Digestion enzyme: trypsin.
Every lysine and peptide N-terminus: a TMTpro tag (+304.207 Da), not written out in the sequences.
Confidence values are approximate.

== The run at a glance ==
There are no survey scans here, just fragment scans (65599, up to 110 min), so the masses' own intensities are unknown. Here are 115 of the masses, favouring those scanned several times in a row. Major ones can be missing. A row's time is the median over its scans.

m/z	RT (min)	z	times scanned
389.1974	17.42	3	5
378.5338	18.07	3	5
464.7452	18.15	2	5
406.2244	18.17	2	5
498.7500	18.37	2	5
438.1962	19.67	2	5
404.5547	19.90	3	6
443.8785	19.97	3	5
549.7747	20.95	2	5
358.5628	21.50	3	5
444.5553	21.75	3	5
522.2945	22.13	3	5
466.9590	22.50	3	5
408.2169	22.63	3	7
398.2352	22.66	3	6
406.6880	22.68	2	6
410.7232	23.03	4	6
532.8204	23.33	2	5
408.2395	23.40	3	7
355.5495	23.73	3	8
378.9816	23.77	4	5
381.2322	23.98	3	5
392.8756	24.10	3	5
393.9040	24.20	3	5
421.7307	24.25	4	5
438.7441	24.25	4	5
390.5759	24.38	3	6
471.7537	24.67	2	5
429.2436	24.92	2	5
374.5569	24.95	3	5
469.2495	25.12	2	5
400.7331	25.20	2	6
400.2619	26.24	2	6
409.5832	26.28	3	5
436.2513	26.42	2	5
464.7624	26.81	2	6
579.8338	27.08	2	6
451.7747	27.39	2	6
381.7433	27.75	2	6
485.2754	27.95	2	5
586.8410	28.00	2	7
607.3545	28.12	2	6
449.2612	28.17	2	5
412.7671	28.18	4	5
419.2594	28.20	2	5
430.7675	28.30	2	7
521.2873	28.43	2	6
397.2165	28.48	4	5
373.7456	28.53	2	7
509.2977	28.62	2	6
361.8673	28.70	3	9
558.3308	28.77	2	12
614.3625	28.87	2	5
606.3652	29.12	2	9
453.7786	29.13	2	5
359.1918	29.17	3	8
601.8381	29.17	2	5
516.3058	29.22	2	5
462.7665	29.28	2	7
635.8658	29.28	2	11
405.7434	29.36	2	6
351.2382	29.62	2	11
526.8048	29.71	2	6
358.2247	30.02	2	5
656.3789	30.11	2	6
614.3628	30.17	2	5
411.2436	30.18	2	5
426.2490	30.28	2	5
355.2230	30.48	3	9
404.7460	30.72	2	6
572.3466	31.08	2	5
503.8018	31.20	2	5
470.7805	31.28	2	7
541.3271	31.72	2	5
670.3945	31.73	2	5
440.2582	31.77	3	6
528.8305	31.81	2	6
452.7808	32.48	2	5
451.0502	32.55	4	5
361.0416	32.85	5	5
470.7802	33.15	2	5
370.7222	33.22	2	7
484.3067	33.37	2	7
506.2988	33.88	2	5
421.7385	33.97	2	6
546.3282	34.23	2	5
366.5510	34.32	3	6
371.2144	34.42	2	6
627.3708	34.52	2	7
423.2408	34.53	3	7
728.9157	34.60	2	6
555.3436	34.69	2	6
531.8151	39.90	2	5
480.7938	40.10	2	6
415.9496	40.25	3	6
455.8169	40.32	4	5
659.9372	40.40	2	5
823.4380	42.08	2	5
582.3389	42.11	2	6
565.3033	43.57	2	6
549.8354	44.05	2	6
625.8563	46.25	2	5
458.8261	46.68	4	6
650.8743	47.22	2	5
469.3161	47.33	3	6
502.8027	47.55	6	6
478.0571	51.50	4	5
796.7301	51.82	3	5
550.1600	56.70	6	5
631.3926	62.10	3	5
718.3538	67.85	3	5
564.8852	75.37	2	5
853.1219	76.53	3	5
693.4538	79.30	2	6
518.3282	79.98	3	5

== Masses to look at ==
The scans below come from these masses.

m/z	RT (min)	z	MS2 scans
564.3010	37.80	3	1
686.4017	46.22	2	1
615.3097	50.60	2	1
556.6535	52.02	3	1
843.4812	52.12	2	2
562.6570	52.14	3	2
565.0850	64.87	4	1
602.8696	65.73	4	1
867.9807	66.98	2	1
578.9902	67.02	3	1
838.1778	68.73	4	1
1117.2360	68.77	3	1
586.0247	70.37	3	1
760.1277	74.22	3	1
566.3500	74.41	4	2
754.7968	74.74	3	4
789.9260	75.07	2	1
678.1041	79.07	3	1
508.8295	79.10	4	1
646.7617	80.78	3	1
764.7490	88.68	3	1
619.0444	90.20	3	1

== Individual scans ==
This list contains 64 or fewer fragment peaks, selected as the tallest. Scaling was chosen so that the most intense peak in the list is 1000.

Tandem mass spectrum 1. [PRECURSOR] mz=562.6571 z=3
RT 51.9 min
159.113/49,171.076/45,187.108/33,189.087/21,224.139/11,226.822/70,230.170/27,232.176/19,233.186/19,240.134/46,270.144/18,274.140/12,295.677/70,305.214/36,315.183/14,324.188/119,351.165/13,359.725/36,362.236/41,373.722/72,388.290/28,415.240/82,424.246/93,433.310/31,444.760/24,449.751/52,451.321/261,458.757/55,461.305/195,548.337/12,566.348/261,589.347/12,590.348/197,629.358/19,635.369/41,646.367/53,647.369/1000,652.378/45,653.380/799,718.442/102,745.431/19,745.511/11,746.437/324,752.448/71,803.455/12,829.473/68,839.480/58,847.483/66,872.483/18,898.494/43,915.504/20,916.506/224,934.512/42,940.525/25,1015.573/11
Best match: GVEGVTSVSDK, 0.99
Peak identities: internal SV-CO = 159.113, internal TS-H2O = 171.076, internal SV = 187.108, internal TS = 189.087, internal SVS = 274.140, intact tag = 305.214, b1 = 362.236, a2 = 433.310, y1 = 451.321, b2 = 461.305, y2-H2O = 548.337, y2 = 566.348, b3 = 590.348, b4-H2O = 629.358, y3-H2O = 635.369, b4 = 647.369, y3 = 653.380, a5 = 718.442, b5 = 746.437, y4 = 752.448, b6-H2O = 829.473, y5 = 839.480, b6 = 847.483, b7-H2O = 916.506, b7 = 934.512, y6 = 940.525, b8-H2O = 1015.573

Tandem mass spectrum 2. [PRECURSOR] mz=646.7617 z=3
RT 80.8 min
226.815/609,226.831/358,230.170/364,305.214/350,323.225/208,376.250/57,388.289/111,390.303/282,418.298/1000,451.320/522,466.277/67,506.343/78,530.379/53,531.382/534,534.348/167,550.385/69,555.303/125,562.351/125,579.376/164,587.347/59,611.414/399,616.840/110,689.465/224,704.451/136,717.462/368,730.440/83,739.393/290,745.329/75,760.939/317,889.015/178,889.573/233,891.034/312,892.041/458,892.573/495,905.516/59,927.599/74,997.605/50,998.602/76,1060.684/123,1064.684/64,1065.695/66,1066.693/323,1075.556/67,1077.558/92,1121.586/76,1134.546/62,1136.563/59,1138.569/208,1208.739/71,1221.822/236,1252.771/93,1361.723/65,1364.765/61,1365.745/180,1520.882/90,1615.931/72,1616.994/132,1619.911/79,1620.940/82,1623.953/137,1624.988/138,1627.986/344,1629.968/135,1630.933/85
Best match: LLWPIKQK, 0.99
Peak identities: intact tag = 305.214, a1 = 390.303, b1 = 418.298, y1 = 451.320, y3 2+ = 506.343, b2 = 531.382, y2-NH3 = 562.351, y2 = 579.376, y5 2+ = 611.414, a3 = 689.465, y6 2+ = 704.451, b3 = 717.462, b5 = 927.599, y5 = 1221.822

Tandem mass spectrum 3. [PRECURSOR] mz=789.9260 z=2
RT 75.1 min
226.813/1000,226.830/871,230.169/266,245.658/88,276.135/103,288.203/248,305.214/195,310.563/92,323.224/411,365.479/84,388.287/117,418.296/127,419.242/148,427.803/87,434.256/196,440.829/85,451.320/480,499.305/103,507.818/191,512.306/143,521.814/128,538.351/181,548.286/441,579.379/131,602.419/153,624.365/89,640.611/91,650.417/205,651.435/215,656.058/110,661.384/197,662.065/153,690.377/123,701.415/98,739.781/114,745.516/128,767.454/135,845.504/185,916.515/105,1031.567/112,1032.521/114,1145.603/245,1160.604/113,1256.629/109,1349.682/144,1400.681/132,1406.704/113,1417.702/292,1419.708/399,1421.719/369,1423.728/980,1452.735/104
Best match: ELNLAADEMLR, 0.99
Peak identities: y2 = 288.203, intact tag = 305.214, y3 = 419.242, b1 = 434.256, y4 = 548.286, b3 = 661.384, b5 = 845.504, b7 = 1031.567, y9 = 1032.521, y10 = 1145.603, b8 = 1160.604

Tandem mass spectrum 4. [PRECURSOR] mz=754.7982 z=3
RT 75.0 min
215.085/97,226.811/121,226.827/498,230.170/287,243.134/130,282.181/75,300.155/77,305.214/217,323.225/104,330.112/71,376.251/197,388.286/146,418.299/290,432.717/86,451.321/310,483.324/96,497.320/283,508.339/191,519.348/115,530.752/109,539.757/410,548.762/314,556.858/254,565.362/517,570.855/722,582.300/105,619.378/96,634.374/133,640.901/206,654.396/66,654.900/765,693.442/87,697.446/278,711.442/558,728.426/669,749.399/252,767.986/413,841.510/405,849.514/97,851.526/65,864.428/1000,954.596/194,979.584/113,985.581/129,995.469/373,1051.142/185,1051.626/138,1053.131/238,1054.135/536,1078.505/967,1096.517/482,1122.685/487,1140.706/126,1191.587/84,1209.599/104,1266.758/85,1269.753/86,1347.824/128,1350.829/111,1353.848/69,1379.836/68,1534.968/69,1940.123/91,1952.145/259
Best match: AANKFPAIIYGGK, 0.99
Peak identities: internal PAI = 282.181, intact tag = 305.214, b1 = 376.251, y1 = 451.321, b4 2+ = 497.320, y2 = 508.339, y3 = 565.362, b5 2+ = 570.855, b6 2+ = 619.378, b7 2+ = 654.900, b8 2+ = 711.442, y4 = 728.426, b9 2+ = 767.986, y5 = 841.510, b10 2+ = 849.514, y10 2+ = 851.526, y6 = 954.596, y8 = 1122.685, b5 = 1140.706, y9 = 1269.753, b9 = 1534.968

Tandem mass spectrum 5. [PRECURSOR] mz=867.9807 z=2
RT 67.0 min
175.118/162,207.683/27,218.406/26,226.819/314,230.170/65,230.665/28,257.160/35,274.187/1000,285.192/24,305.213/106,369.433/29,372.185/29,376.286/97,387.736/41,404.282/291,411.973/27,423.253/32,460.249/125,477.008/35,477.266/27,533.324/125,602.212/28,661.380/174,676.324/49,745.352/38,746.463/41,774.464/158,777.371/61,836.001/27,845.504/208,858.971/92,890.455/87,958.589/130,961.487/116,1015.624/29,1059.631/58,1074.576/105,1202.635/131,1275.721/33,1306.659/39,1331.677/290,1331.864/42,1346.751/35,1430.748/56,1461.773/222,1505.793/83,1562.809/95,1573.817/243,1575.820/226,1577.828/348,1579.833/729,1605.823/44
Best match: VEQLALTSEADVR, 0.60 or VEQIALTSEADVR, 0.35
These differ only by I and L, which have the same mass.
Peak identities, taking the likeliest candidate: y1 = 175.118, y2-NH3 = 257.160, y2 = 274.187, intact tag = 305.213, y3-NH3 = 372.185, a1 = 376.286, b1 = 404.282, y4 = 460.249, b2 = 533.324, b3 = 661.380, y6 = 676.324, b4 = 774.464, y7 = 777.371, b5 = 845.504, precursor-H2O 2+ = 858.971, y8 = 890.455, b6 = 958.589, y9 = 961.487, b7 = 1059.631, y10 = 1074.576, y11 = 1202.635, y12 = 1331.677, b10 = 1346.751, b11 = 1461.773

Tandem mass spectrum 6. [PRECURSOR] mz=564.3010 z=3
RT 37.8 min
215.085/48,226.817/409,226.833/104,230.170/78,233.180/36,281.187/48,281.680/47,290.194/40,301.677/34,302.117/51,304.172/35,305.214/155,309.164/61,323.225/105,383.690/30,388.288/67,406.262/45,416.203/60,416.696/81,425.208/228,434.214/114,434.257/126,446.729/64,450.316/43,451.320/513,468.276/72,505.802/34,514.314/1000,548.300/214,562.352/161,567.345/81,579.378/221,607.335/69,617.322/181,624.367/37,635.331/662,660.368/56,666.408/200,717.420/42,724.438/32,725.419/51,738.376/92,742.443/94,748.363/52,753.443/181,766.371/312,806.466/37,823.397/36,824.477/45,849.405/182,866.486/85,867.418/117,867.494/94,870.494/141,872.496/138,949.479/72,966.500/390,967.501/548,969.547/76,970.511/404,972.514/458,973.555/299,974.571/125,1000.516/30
Best match: ENSMTASSQK, 0.99
Peak identities: y2-NH3 2+ = 281.680, y2 2+ = 290.194, intact tag = 305.214, a1 = 406.262, b1 = 434.257, y1 = 451.320, b2 = 548.300, y2-NH3 = 562.352, y2 = 579.378, a3 = 607.335, b3-H2O = 617.322, b3 = 635.331, y3 = 666.408, a4 = 738.376, b4-H2O = 748.363, y4 = 753.443, b4 = 766.371, y5-H2O = 806.466, y5 = 824.477, b5-H2O = 849.405, b5 = 867.418

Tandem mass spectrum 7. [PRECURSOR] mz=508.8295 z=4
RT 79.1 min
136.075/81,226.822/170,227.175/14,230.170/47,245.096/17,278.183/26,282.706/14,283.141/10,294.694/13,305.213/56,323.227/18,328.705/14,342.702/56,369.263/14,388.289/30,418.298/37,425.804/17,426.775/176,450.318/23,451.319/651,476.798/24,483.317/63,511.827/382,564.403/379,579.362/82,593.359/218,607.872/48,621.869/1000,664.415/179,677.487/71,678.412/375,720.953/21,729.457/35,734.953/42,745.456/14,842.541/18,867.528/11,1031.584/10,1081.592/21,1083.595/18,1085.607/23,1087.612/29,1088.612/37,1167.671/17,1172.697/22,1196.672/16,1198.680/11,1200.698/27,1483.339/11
Best match: KDLGYGLLLK, 0.99
Peak identities: imm. Y = 136.075, internal LL = 227.175, y2 2+ = 282.706, intact tag = 305.213, b1 2+ = 369.263, b2 2+ = 426.775, y1 = 451.319, b3 2+ = 483.317, b4 2+ = 511.827, y2 = 564.403, b5 2+ = 593.359, b6 2+ = 621.869, y3 = 677.487, b7 2+ = 678.412, b8 2+ = 734.953

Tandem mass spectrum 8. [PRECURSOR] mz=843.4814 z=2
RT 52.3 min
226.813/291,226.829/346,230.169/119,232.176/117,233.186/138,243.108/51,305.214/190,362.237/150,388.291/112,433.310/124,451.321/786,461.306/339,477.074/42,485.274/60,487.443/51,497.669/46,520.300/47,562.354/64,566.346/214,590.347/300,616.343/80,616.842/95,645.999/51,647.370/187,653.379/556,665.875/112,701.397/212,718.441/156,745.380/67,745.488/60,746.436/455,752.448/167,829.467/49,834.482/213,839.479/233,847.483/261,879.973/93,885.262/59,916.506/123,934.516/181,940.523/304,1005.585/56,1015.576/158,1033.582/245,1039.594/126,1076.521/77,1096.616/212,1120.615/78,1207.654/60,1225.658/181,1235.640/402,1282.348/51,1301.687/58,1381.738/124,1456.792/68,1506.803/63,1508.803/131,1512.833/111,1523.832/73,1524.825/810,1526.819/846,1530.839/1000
The same neutral mass as scan 1, at another charge and at about the same time. Recurring here: scan 1's b6, b7, y1, y2, y3, y4, y5 and y6.
Best match: GVEGVTSVSDK, 0.99
Peak identities: intact tag = 305.214, b1 = 362.237, a2 = 433.310, y1 = 451.321, b2 = 461.306, y7 2+ = 520.300, a3 = 562.354, y2 = 566.346, b3 = 590.347, b4 = 647.370, y3 = 653.379, a5 = 718.441, b5 = 746.436, y4 = 752.448, b6-H2O = 829.467, precursor-H2O 2+ = 834.482, y5 = 839.479, b6 = 847.483, b7-H2O = 916.506, b7 = 934.516, y6 = 940.523, a8 = 1005.585, b8-H2O = 1015.576, b8 = 1033.582, y7 = 1039.594, y8 = 1096.616, b9 = 1120.615, y9-H2O = 1207.654, y9 = 1225.658, b10 = 1235.640

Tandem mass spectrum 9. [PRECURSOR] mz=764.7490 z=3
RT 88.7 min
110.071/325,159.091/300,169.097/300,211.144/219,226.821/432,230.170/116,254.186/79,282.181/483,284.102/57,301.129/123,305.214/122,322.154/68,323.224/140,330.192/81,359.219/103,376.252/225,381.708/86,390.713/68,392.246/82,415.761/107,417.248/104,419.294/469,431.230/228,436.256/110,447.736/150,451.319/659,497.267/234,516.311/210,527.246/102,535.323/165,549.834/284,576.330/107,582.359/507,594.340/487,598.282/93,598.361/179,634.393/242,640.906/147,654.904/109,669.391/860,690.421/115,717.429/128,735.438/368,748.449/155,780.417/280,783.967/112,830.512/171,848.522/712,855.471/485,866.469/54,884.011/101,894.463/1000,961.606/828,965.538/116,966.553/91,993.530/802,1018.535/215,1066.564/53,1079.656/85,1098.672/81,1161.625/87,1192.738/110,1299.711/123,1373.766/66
Best match: STTWNVPALYWSMK, 0.99
Peak identities: imm. W = 159.091, internal PAL = 282.181, intact tag = 305.214, b1 = 392.246, y1 = 451.319, b3-H2O = 576.330, y2 = 582.359, b3 = 594.340, y3 = 669.391, b4 = 780.417, y4 = 855.471, a5 = 866.469, b5 = 894.463, a6 = 965.538, b6 = 993.530, y5 = 1018.535, b8 = 1161.625, y8 = 1299.711

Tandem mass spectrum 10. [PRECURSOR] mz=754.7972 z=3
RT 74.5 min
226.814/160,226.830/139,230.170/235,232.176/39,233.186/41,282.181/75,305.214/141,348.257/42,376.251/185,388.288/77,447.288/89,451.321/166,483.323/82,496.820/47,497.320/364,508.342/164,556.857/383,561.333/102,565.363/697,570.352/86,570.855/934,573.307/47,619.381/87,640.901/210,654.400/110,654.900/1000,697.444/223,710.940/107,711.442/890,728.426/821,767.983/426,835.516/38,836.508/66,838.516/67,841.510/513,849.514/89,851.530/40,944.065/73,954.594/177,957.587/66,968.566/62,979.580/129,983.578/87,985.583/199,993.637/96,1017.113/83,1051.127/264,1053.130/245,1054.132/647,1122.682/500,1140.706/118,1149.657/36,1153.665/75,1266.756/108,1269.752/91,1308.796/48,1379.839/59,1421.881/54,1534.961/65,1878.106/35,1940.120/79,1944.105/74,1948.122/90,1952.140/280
The same precursor as scan 4 and at about the same time. Shared peaks include that scan's y2, y3, y4, y5, y6, y8, y9 and y10 2+.
Best match: AANKFPAIIYGGK, 0.99
Peak identities: internal PAI = 282.181, intact tag = 305.214, a1 = 348.257, b1 = 376.251, b2 = 447.288, y1 = 451.321, b4 2+ = 497.320, y2 = 508.342, b3 = 561.333, y3 = 565.363, b5 2+ = 570.855, b6 2+ = 619.381, b7 2+ = 654.900, b8 2+ = 711.442, y4 = 728.426, b9 2+ = 767.983, y5 = 841.510, b10 2+ = 849.514, y10 2+ = 851.530, y12 2+ = 944.065, y6 = 954.594, b4 = 993.637, y8 = 1122.682, b5 = 1140.706, y9 = 1269.752, b7 = 1308.796, b8 = 1421.881, b9 = 1534.961

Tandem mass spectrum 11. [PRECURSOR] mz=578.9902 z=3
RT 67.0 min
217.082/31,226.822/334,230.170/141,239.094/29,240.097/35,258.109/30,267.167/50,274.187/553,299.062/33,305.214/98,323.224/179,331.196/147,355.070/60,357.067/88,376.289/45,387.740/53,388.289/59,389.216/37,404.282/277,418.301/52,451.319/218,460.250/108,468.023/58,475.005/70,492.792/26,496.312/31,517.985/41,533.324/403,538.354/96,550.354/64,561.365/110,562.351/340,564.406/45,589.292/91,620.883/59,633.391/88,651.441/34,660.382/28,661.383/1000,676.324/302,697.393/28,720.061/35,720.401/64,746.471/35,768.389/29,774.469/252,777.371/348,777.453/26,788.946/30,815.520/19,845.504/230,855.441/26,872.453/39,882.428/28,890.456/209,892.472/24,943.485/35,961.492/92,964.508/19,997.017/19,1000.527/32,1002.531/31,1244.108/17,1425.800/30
Best match: VEQLALTSEADVR, 0.60 or VEQIALTSEADVR, 0.35
These differ only by I and L, which have the same mass.
Peak identities, taking the likeliest candidate: internal SE = 217.082, internal EQ-H2O = 240.097, internal EQ = 258.109, y2 = 274.187, intact tag = 305.214, a1 = 376.289, y3 = 389.216, b1 = 404.282, y4 = 460.250, b2 = 533.324, y5 = 589.292, a3 = 633.391, b3 = 661.383, y6 = 676.324, a4 = 746.471, b4 = 774.469, y7 = 777.371, b5 = 845.504, y8-H2O = 872.453, y8 = 890.456, y9-H2O = 943.485, y9 = 961.492

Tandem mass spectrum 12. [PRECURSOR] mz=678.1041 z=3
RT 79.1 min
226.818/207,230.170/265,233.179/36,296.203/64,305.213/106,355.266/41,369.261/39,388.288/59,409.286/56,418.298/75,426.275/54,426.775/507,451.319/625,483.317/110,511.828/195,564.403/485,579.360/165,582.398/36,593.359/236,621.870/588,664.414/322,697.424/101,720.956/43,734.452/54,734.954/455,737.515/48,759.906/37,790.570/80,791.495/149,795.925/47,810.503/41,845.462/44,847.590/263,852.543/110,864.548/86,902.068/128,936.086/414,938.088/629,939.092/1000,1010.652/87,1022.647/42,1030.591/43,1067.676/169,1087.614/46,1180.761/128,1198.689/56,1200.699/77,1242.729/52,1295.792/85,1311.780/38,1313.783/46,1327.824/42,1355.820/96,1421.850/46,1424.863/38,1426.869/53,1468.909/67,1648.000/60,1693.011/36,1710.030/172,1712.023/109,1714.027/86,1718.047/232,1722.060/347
The same neutral mass as scan 7, in a different charge state and at about the same time. Recurring here: that scan's b2 2+, b3 2+, b4 2+, b5 2+, b6 2+, b8 2+, y1 and y2.
Best match: KDLGYGLLLK, 0.99
Peak identities: intact tag = 305.213, b1 2+ = 369.261, b2 2+ = 426.775, y1 = 451.319, b3 2+ = 483.317, b4 2+ = 511.828, y2 = 564.403, b5 2+ = 593.359, b6 2+ = 621.870, b8 2+ = 734.954, b1 = 737.515, y4 = 790.570, b9 2+ = 791.495, y5 = 847.590, b2 = 852.543, y6 = 1010.652, b4 = 1022.647, y7 = 1067.676, y8 = 1180.761, b6 = 1242.729, y9 = 1295.792, a7 = 1327.824, b7 = 1355.820, b8 = 1468.909

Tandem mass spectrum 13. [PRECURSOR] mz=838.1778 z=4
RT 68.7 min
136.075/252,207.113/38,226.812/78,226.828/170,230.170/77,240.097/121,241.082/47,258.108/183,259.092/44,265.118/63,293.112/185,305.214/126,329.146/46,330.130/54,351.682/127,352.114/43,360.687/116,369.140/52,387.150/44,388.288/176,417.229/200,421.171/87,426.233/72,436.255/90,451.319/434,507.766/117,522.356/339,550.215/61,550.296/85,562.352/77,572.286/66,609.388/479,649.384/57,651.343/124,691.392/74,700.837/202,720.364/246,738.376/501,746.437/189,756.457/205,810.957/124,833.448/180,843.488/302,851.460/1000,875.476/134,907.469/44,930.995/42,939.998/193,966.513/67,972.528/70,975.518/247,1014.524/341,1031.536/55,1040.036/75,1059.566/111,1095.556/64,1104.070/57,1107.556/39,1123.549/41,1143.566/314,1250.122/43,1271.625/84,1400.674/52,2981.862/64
Best match: MNTSIYEQEAEEEKSESFSAK, 0.99
Peak identities: imm. Y = 136.075, internal EQ-H2O = 240.097, internal EE-H2O = 241.082, internal EQ = 258.108, internal EE = 259.092, internal YE-CO = 265.118, internal YE = 293.112, intact tag = 305.214, internal QEA = 329.146, internal EAE = 330.130, internal EQE-H2O = 369.140, internal EQE = 387.150, internal YEQ = 421.171, b1 = 436.255, y1 = 451.319, y2 = 522.356, internal YEQE = 550.215, b2 = 550.296, internal EK = 562.352, y3 = 609.388, internal EKS = 649.384, b3 = 651.343, internal EEK = 691.392, b4-H2O = 720.364, b4 = 738.376, y8 2+ = 746.437, y4 = 756.457, y9 2+ = 810.957, b5-H2O = 833.448, y5 = 843.488, b5 = 851.460, y10 2+ = 875.476, y11-H2O 2+ = 930.995, y11 2+ = 939.998, y12-H2O 2+ = 966.513, y6 = 972.528, y12 2+ = 975.518, b6 = 1014.524, y13 2+ = 1040.036, y7 = 1059.566, y14-NH3 2+ = 1095.556, y14 2+ = 1104.070, b7 = 1143.566, y16 2+ = 1250.122, b8 = 1271.625, b9 = 1400.674

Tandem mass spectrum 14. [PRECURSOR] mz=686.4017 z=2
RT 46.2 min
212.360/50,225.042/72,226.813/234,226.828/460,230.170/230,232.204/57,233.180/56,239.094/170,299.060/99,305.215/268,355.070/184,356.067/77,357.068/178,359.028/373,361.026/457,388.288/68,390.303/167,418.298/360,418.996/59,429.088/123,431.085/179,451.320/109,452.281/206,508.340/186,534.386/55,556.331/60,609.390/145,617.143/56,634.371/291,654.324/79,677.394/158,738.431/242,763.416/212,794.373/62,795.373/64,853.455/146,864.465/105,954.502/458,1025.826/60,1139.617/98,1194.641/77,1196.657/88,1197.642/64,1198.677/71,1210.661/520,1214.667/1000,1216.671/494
Best match: ITDQ[Deamidated]TGK, 0.99
Peak identities: intact tag = 305.215, a1 = 390.303, b1 = 418.298, y1 = 451.320, y2 = 508.340, y3 = 609.390, b3 = 634.371, precursor-H2O 2+ = 677.394, y4 = 738.431, b4 = 763.416, y5 = 853.455, b5 = 864.465, y6 = 954.502

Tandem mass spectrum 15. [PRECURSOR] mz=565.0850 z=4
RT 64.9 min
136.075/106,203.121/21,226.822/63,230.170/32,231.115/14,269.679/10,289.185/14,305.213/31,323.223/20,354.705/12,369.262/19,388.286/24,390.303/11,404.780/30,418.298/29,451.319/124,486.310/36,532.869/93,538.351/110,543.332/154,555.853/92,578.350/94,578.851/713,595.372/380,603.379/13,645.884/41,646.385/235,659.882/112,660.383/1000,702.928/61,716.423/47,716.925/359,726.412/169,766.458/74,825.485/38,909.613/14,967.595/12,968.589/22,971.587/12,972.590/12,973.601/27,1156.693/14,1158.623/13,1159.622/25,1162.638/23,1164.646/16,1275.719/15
Best match: KAYGGAYIVMGSK, 0.99
Peak identities: imm. Y = 136.075, internal VM-CO = 203.121, internal VM = 231.115, y2 2+ = 269.679, y3-H2O 2+ = 289.185, intact tag = 305.213, y4-H2O 2+ = 354.705, b1 2+ = 369.262, b2 2+ = 404.780, y1 = 451.319, b3 2+ = 486.310, y2 = 538.351, b5 2+ = 543.332, y3-NH3 = 578.350, b6 2+ = 578.851, y3 = 595.372, b7 2+ = 660.383, b8 2+ = 716.925, y4 = 726.412, b9 2+ = 766.458, y5 = 825.485, b6 = 1156.693

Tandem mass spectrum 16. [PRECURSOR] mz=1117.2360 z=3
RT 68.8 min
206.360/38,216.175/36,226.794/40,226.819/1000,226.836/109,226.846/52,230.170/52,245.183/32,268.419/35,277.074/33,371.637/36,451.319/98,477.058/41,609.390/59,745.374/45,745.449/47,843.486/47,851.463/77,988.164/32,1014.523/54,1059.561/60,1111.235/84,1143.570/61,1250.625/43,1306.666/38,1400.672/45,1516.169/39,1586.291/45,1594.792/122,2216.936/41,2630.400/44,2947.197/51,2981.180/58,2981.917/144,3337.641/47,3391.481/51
The same neutral mass as scan 13, in a different charge state and at about the same time. The peaks in common include that scan's b5, b6, b7, b9, y1, y3, y5 and y7.
Best match: MNTSIYEQEAEEEKSESFSAK, 0.90
Peak identities: y1 = 451.319, y3 = 609.390, y5 = 843.486, b5 = 851.463, b6 = 1014.523, y7 = 1059.561, precursor-H2O 3+ = 1111.235, b7 = 1143.570, y17 2+ = 1306.666, b9 = 1400.672

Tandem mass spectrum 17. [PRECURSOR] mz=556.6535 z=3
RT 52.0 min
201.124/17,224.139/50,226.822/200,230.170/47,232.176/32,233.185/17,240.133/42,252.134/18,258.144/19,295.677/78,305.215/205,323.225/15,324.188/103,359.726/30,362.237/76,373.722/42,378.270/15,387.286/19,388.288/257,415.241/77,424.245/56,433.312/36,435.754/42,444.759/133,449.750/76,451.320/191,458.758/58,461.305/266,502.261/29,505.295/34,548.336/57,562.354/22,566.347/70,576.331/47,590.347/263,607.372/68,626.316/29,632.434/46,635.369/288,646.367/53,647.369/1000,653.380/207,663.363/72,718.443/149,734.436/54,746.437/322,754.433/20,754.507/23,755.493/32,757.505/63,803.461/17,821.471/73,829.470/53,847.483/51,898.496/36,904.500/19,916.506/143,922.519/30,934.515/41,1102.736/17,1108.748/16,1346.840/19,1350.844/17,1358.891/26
Compared with scan 8, the neutral mass is about 18.01 Da lighter. Shared peaks include scan 8's b2, b3, b4, b5, b6, y1, y2 and y3. Shifted by that mass: scan 8's b7 to 916.506, y5 to 821.471, y6 to 922.519.
Best match: GVEGVTS[Dehydrated]VSDK, 0.70 or GVEGVTSVS[Dehydrated]DK, 0.15
Localization is not certain.
Peak identities, taking the likeliest candidate: internal VT = 201.124, internal GVT-H2O = 240.133, internal GVT = 258.144, intact tag = 305.215, b1 = 362.237, a2 = 433.312, y1 = 451.320, b2 = 461.305, y2-H2O = 548.336, a3 = 562.354, y2 = 566.347, b3 = 590.347, y3-H2O = 635.369, b4 = 647.369, y3 = 653.380, a5 = 718.443, y4-H2O = 734.436, b5 = 746.437, y5-H2O = 803.461, y5 = 821.471, b6-H2O = 829.470, b6 = 847.483, b7-H2O = 898.496, y6-H2O = 904.500, b7 = 916.506, y6 = 922.519

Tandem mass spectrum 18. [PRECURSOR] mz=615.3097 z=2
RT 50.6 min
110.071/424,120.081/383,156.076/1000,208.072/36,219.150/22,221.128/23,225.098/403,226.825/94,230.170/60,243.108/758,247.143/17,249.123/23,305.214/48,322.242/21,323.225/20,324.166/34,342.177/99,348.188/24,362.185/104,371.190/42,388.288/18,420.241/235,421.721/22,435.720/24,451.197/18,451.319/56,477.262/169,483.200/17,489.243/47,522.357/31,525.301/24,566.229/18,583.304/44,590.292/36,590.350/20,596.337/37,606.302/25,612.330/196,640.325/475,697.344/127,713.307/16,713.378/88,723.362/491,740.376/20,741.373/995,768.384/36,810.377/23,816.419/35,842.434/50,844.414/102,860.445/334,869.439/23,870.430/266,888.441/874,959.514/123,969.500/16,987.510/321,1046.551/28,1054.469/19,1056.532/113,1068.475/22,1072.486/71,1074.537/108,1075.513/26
Best match: DGYTFVSH, 0.99
Peak identities: imm. H = 110.071, imm. F = 120.081, y1 = 156.076, internal FV-CO = 219.150, internal TF-CO = 221.128, y2-H2O = 225.098, y2 = 243.108, internal FV = 247.143, internal TF = 249.123, intact tag = 305.214, y3-H2O = 324.166, y3 = 342.177, b1 = 420.241, b2 = 477.262, y4 = 489.243, y5 = 590.292, precursor-H2O 2+ = 606.302, a3 = 612.330, b3 = 640.325, a4 = 713.378, b4-H2O = 723.362, b4 = 741.373, y7 = 810.377, a5 = 860.445, b5-H2O = 870.430, b5 = 888.441, a6 = 959.514, b6-H2O = 969.500, b6 = 987.510, a7 = 1046.551, b7-H2O = 1056.532, b7 = 1074.537

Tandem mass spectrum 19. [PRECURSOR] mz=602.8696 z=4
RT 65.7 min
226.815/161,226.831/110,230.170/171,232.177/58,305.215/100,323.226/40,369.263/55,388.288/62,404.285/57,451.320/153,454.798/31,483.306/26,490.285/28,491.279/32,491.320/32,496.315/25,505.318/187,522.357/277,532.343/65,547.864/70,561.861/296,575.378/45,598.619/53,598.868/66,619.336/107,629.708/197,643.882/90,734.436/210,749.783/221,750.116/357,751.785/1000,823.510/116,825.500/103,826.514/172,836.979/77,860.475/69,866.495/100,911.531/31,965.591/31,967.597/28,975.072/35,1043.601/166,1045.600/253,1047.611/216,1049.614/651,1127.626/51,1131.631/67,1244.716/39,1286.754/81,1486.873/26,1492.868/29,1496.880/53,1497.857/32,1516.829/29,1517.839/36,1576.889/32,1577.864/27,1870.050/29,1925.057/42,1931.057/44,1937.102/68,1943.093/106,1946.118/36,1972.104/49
Best match: KNGTLPWLRPDAK, 0.99
Peak identities: intact tag = 305.215, b1 2+ = 369.263, y1 = 451.320, b3 2+ = 454.798, b4-H2O 2+ = 496.315, b4 2+ = 505.318, y2 = 522.357, b5 2+ = 561.861, precursor-NH3 4+ = 598.619, precursor-NH3 4+ M+1 = 598.868, b11 3+ = 629.708, y8 2+ = 643.882, y4 = 734.436, y8 = 1286.754

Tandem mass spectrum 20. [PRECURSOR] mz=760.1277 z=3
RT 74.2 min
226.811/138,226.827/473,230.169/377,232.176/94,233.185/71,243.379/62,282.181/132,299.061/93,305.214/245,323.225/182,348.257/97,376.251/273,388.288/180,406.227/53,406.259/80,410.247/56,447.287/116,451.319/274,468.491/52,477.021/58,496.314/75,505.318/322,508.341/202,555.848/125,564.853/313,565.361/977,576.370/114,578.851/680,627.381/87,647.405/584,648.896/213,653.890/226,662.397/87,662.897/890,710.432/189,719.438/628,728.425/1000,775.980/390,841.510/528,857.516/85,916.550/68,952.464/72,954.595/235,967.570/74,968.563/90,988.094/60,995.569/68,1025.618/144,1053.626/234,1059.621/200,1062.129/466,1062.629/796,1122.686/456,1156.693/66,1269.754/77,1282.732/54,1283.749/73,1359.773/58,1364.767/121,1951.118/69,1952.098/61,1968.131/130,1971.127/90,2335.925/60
Best match: none found

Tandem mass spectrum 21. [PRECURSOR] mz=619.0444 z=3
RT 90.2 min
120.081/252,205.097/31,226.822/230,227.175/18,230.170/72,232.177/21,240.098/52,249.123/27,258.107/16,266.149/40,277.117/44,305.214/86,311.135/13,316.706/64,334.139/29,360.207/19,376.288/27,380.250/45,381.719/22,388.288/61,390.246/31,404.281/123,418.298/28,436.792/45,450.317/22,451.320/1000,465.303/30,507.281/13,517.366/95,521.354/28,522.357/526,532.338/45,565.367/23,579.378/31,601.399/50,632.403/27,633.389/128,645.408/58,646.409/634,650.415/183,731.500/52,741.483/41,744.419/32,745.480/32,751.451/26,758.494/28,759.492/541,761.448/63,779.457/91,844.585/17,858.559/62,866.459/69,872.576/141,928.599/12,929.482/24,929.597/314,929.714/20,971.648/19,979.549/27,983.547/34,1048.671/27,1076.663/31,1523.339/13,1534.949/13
Best match: VLEILGFEQAK, 0.99
Peak identities: imm. F = 120.081, internal GF = 205.097, internal IL = 227.175, internal EQ-H2O = 240.098, internal FE-CO = 249.123, internal EQ = 258.107, internal FE = 277.117, intact tag = 305.214, internal GFE = 334.139, a1 = 376.288, y4-NH3 2+ = 381.719, b1 = 404.281, y1 = 451.320, b2 = 517.366, y2 = 522.357, y3-H2O = 632.403, y3-NH3 = 633.389, b3 = 646.409, y3 = 650.415, a4 = 731.500, b4-H2O = 741.483, b4 = 759.492, y4-H2O = 761.448, y4 = 779.457, a5 = 844.585, b5 = 872.576, b6 = 929.597, y6 = 983.547, a7 = 1048.671, b7 = 1076.663

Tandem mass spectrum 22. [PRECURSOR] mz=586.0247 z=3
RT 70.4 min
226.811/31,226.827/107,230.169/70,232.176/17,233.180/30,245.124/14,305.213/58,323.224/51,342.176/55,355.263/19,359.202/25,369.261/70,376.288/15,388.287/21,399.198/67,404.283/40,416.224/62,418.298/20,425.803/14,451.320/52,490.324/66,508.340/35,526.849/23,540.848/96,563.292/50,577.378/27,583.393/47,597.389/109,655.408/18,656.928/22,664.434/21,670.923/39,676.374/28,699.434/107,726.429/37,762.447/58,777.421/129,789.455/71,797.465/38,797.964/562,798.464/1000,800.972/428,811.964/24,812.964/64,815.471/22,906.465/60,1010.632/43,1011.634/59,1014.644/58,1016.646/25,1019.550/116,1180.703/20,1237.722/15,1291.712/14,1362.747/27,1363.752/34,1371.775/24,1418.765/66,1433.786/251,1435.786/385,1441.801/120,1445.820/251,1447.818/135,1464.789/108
Best match: KLETLFGPSR, 0.99
Peak identities: y2-NH3 = 245.124, intact tag = 305.213, y3-NH3 = 342.176, y3 = 359.202, b1 2+ = 369.261, y4-NH3 = 399.198, y4 = 416.224, b2 2+ = 425.803, b3 2+ = 490.324, b4 2+ = 540.848, y5 = 563.292, b5 2+ = 597.389, b6 2+ = 670.923, y6 = 676.374, b7 2+ = 699.434, y7 = 777.421, y8 = 906.465, y9 = 1019.550

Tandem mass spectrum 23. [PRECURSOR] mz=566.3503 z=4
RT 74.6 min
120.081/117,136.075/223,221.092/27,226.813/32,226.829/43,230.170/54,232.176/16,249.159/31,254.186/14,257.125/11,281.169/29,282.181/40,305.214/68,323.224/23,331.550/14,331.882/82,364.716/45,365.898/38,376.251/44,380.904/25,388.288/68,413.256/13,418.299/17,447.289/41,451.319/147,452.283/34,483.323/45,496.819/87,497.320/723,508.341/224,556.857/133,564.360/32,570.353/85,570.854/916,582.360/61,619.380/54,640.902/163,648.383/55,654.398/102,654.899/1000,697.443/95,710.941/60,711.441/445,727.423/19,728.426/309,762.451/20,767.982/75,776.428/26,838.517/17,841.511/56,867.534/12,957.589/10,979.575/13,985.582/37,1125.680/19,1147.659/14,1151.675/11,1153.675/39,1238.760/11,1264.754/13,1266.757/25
The same neutral mass as scan 4, in a different charge state and at about the same time. Recurring here: scan 4's b6 2+, b7 2+, b8 2+, b9 2+, y1, y2, y4 and y5.
Best match: AANKFPAIIYGGK, 0.99
Peak identities: imm. F = 120.081, imm. Y = 136.075, internal YG = 221.092, internal PAI = 282.181, intact tag = 305.214, y4 2+ = 364.716, b1 = 376.251, b2 = 447.289, y1 = 451.319, b4 2+ = 497.320, y2 = 508.341, b5 2+ = 570.854, b6 2+ = 619.380, b7 2+ = 654.899, b8 2+ = 711.441, y4 = 728.426, b9 2+ = 767.982, y5 = 841.511

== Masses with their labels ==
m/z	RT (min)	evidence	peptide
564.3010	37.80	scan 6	ENSMTASSQK
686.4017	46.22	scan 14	ITDQ[Deamidated]TGK
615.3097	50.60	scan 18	DGYTFVSH
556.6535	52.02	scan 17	GVEGVTS[Dehydrated]VSDK (site uncertain)
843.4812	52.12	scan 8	GVEGVTSVSDK
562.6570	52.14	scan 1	GVEGVTSVSDK
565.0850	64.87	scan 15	KAYGGAYIVMGSK
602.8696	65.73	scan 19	KNGTLPWLRPDAK
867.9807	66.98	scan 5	VEQLALTSEADVR (I or L uncertain)
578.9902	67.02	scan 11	VEQLALTSEADVR (I or L uncertain)
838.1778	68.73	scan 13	MNTSIYEQEAEEEKSESFSAK
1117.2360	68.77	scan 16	MNTSIYEQEAEEEKSESFSAK
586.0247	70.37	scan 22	KLETLFGPSR
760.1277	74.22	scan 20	unknown
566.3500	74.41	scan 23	AANKFPAIIYGGK
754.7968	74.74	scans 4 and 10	AANKFPAIIYGGK
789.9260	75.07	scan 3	ELNLAADEMLR
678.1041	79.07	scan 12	KDLGYGLLLK
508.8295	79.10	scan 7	KDLGYGLLLK
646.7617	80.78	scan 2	LLWPIKQK
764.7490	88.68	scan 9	STTWNVPALYWSMK
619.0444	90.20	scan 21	VLEILGFEQAK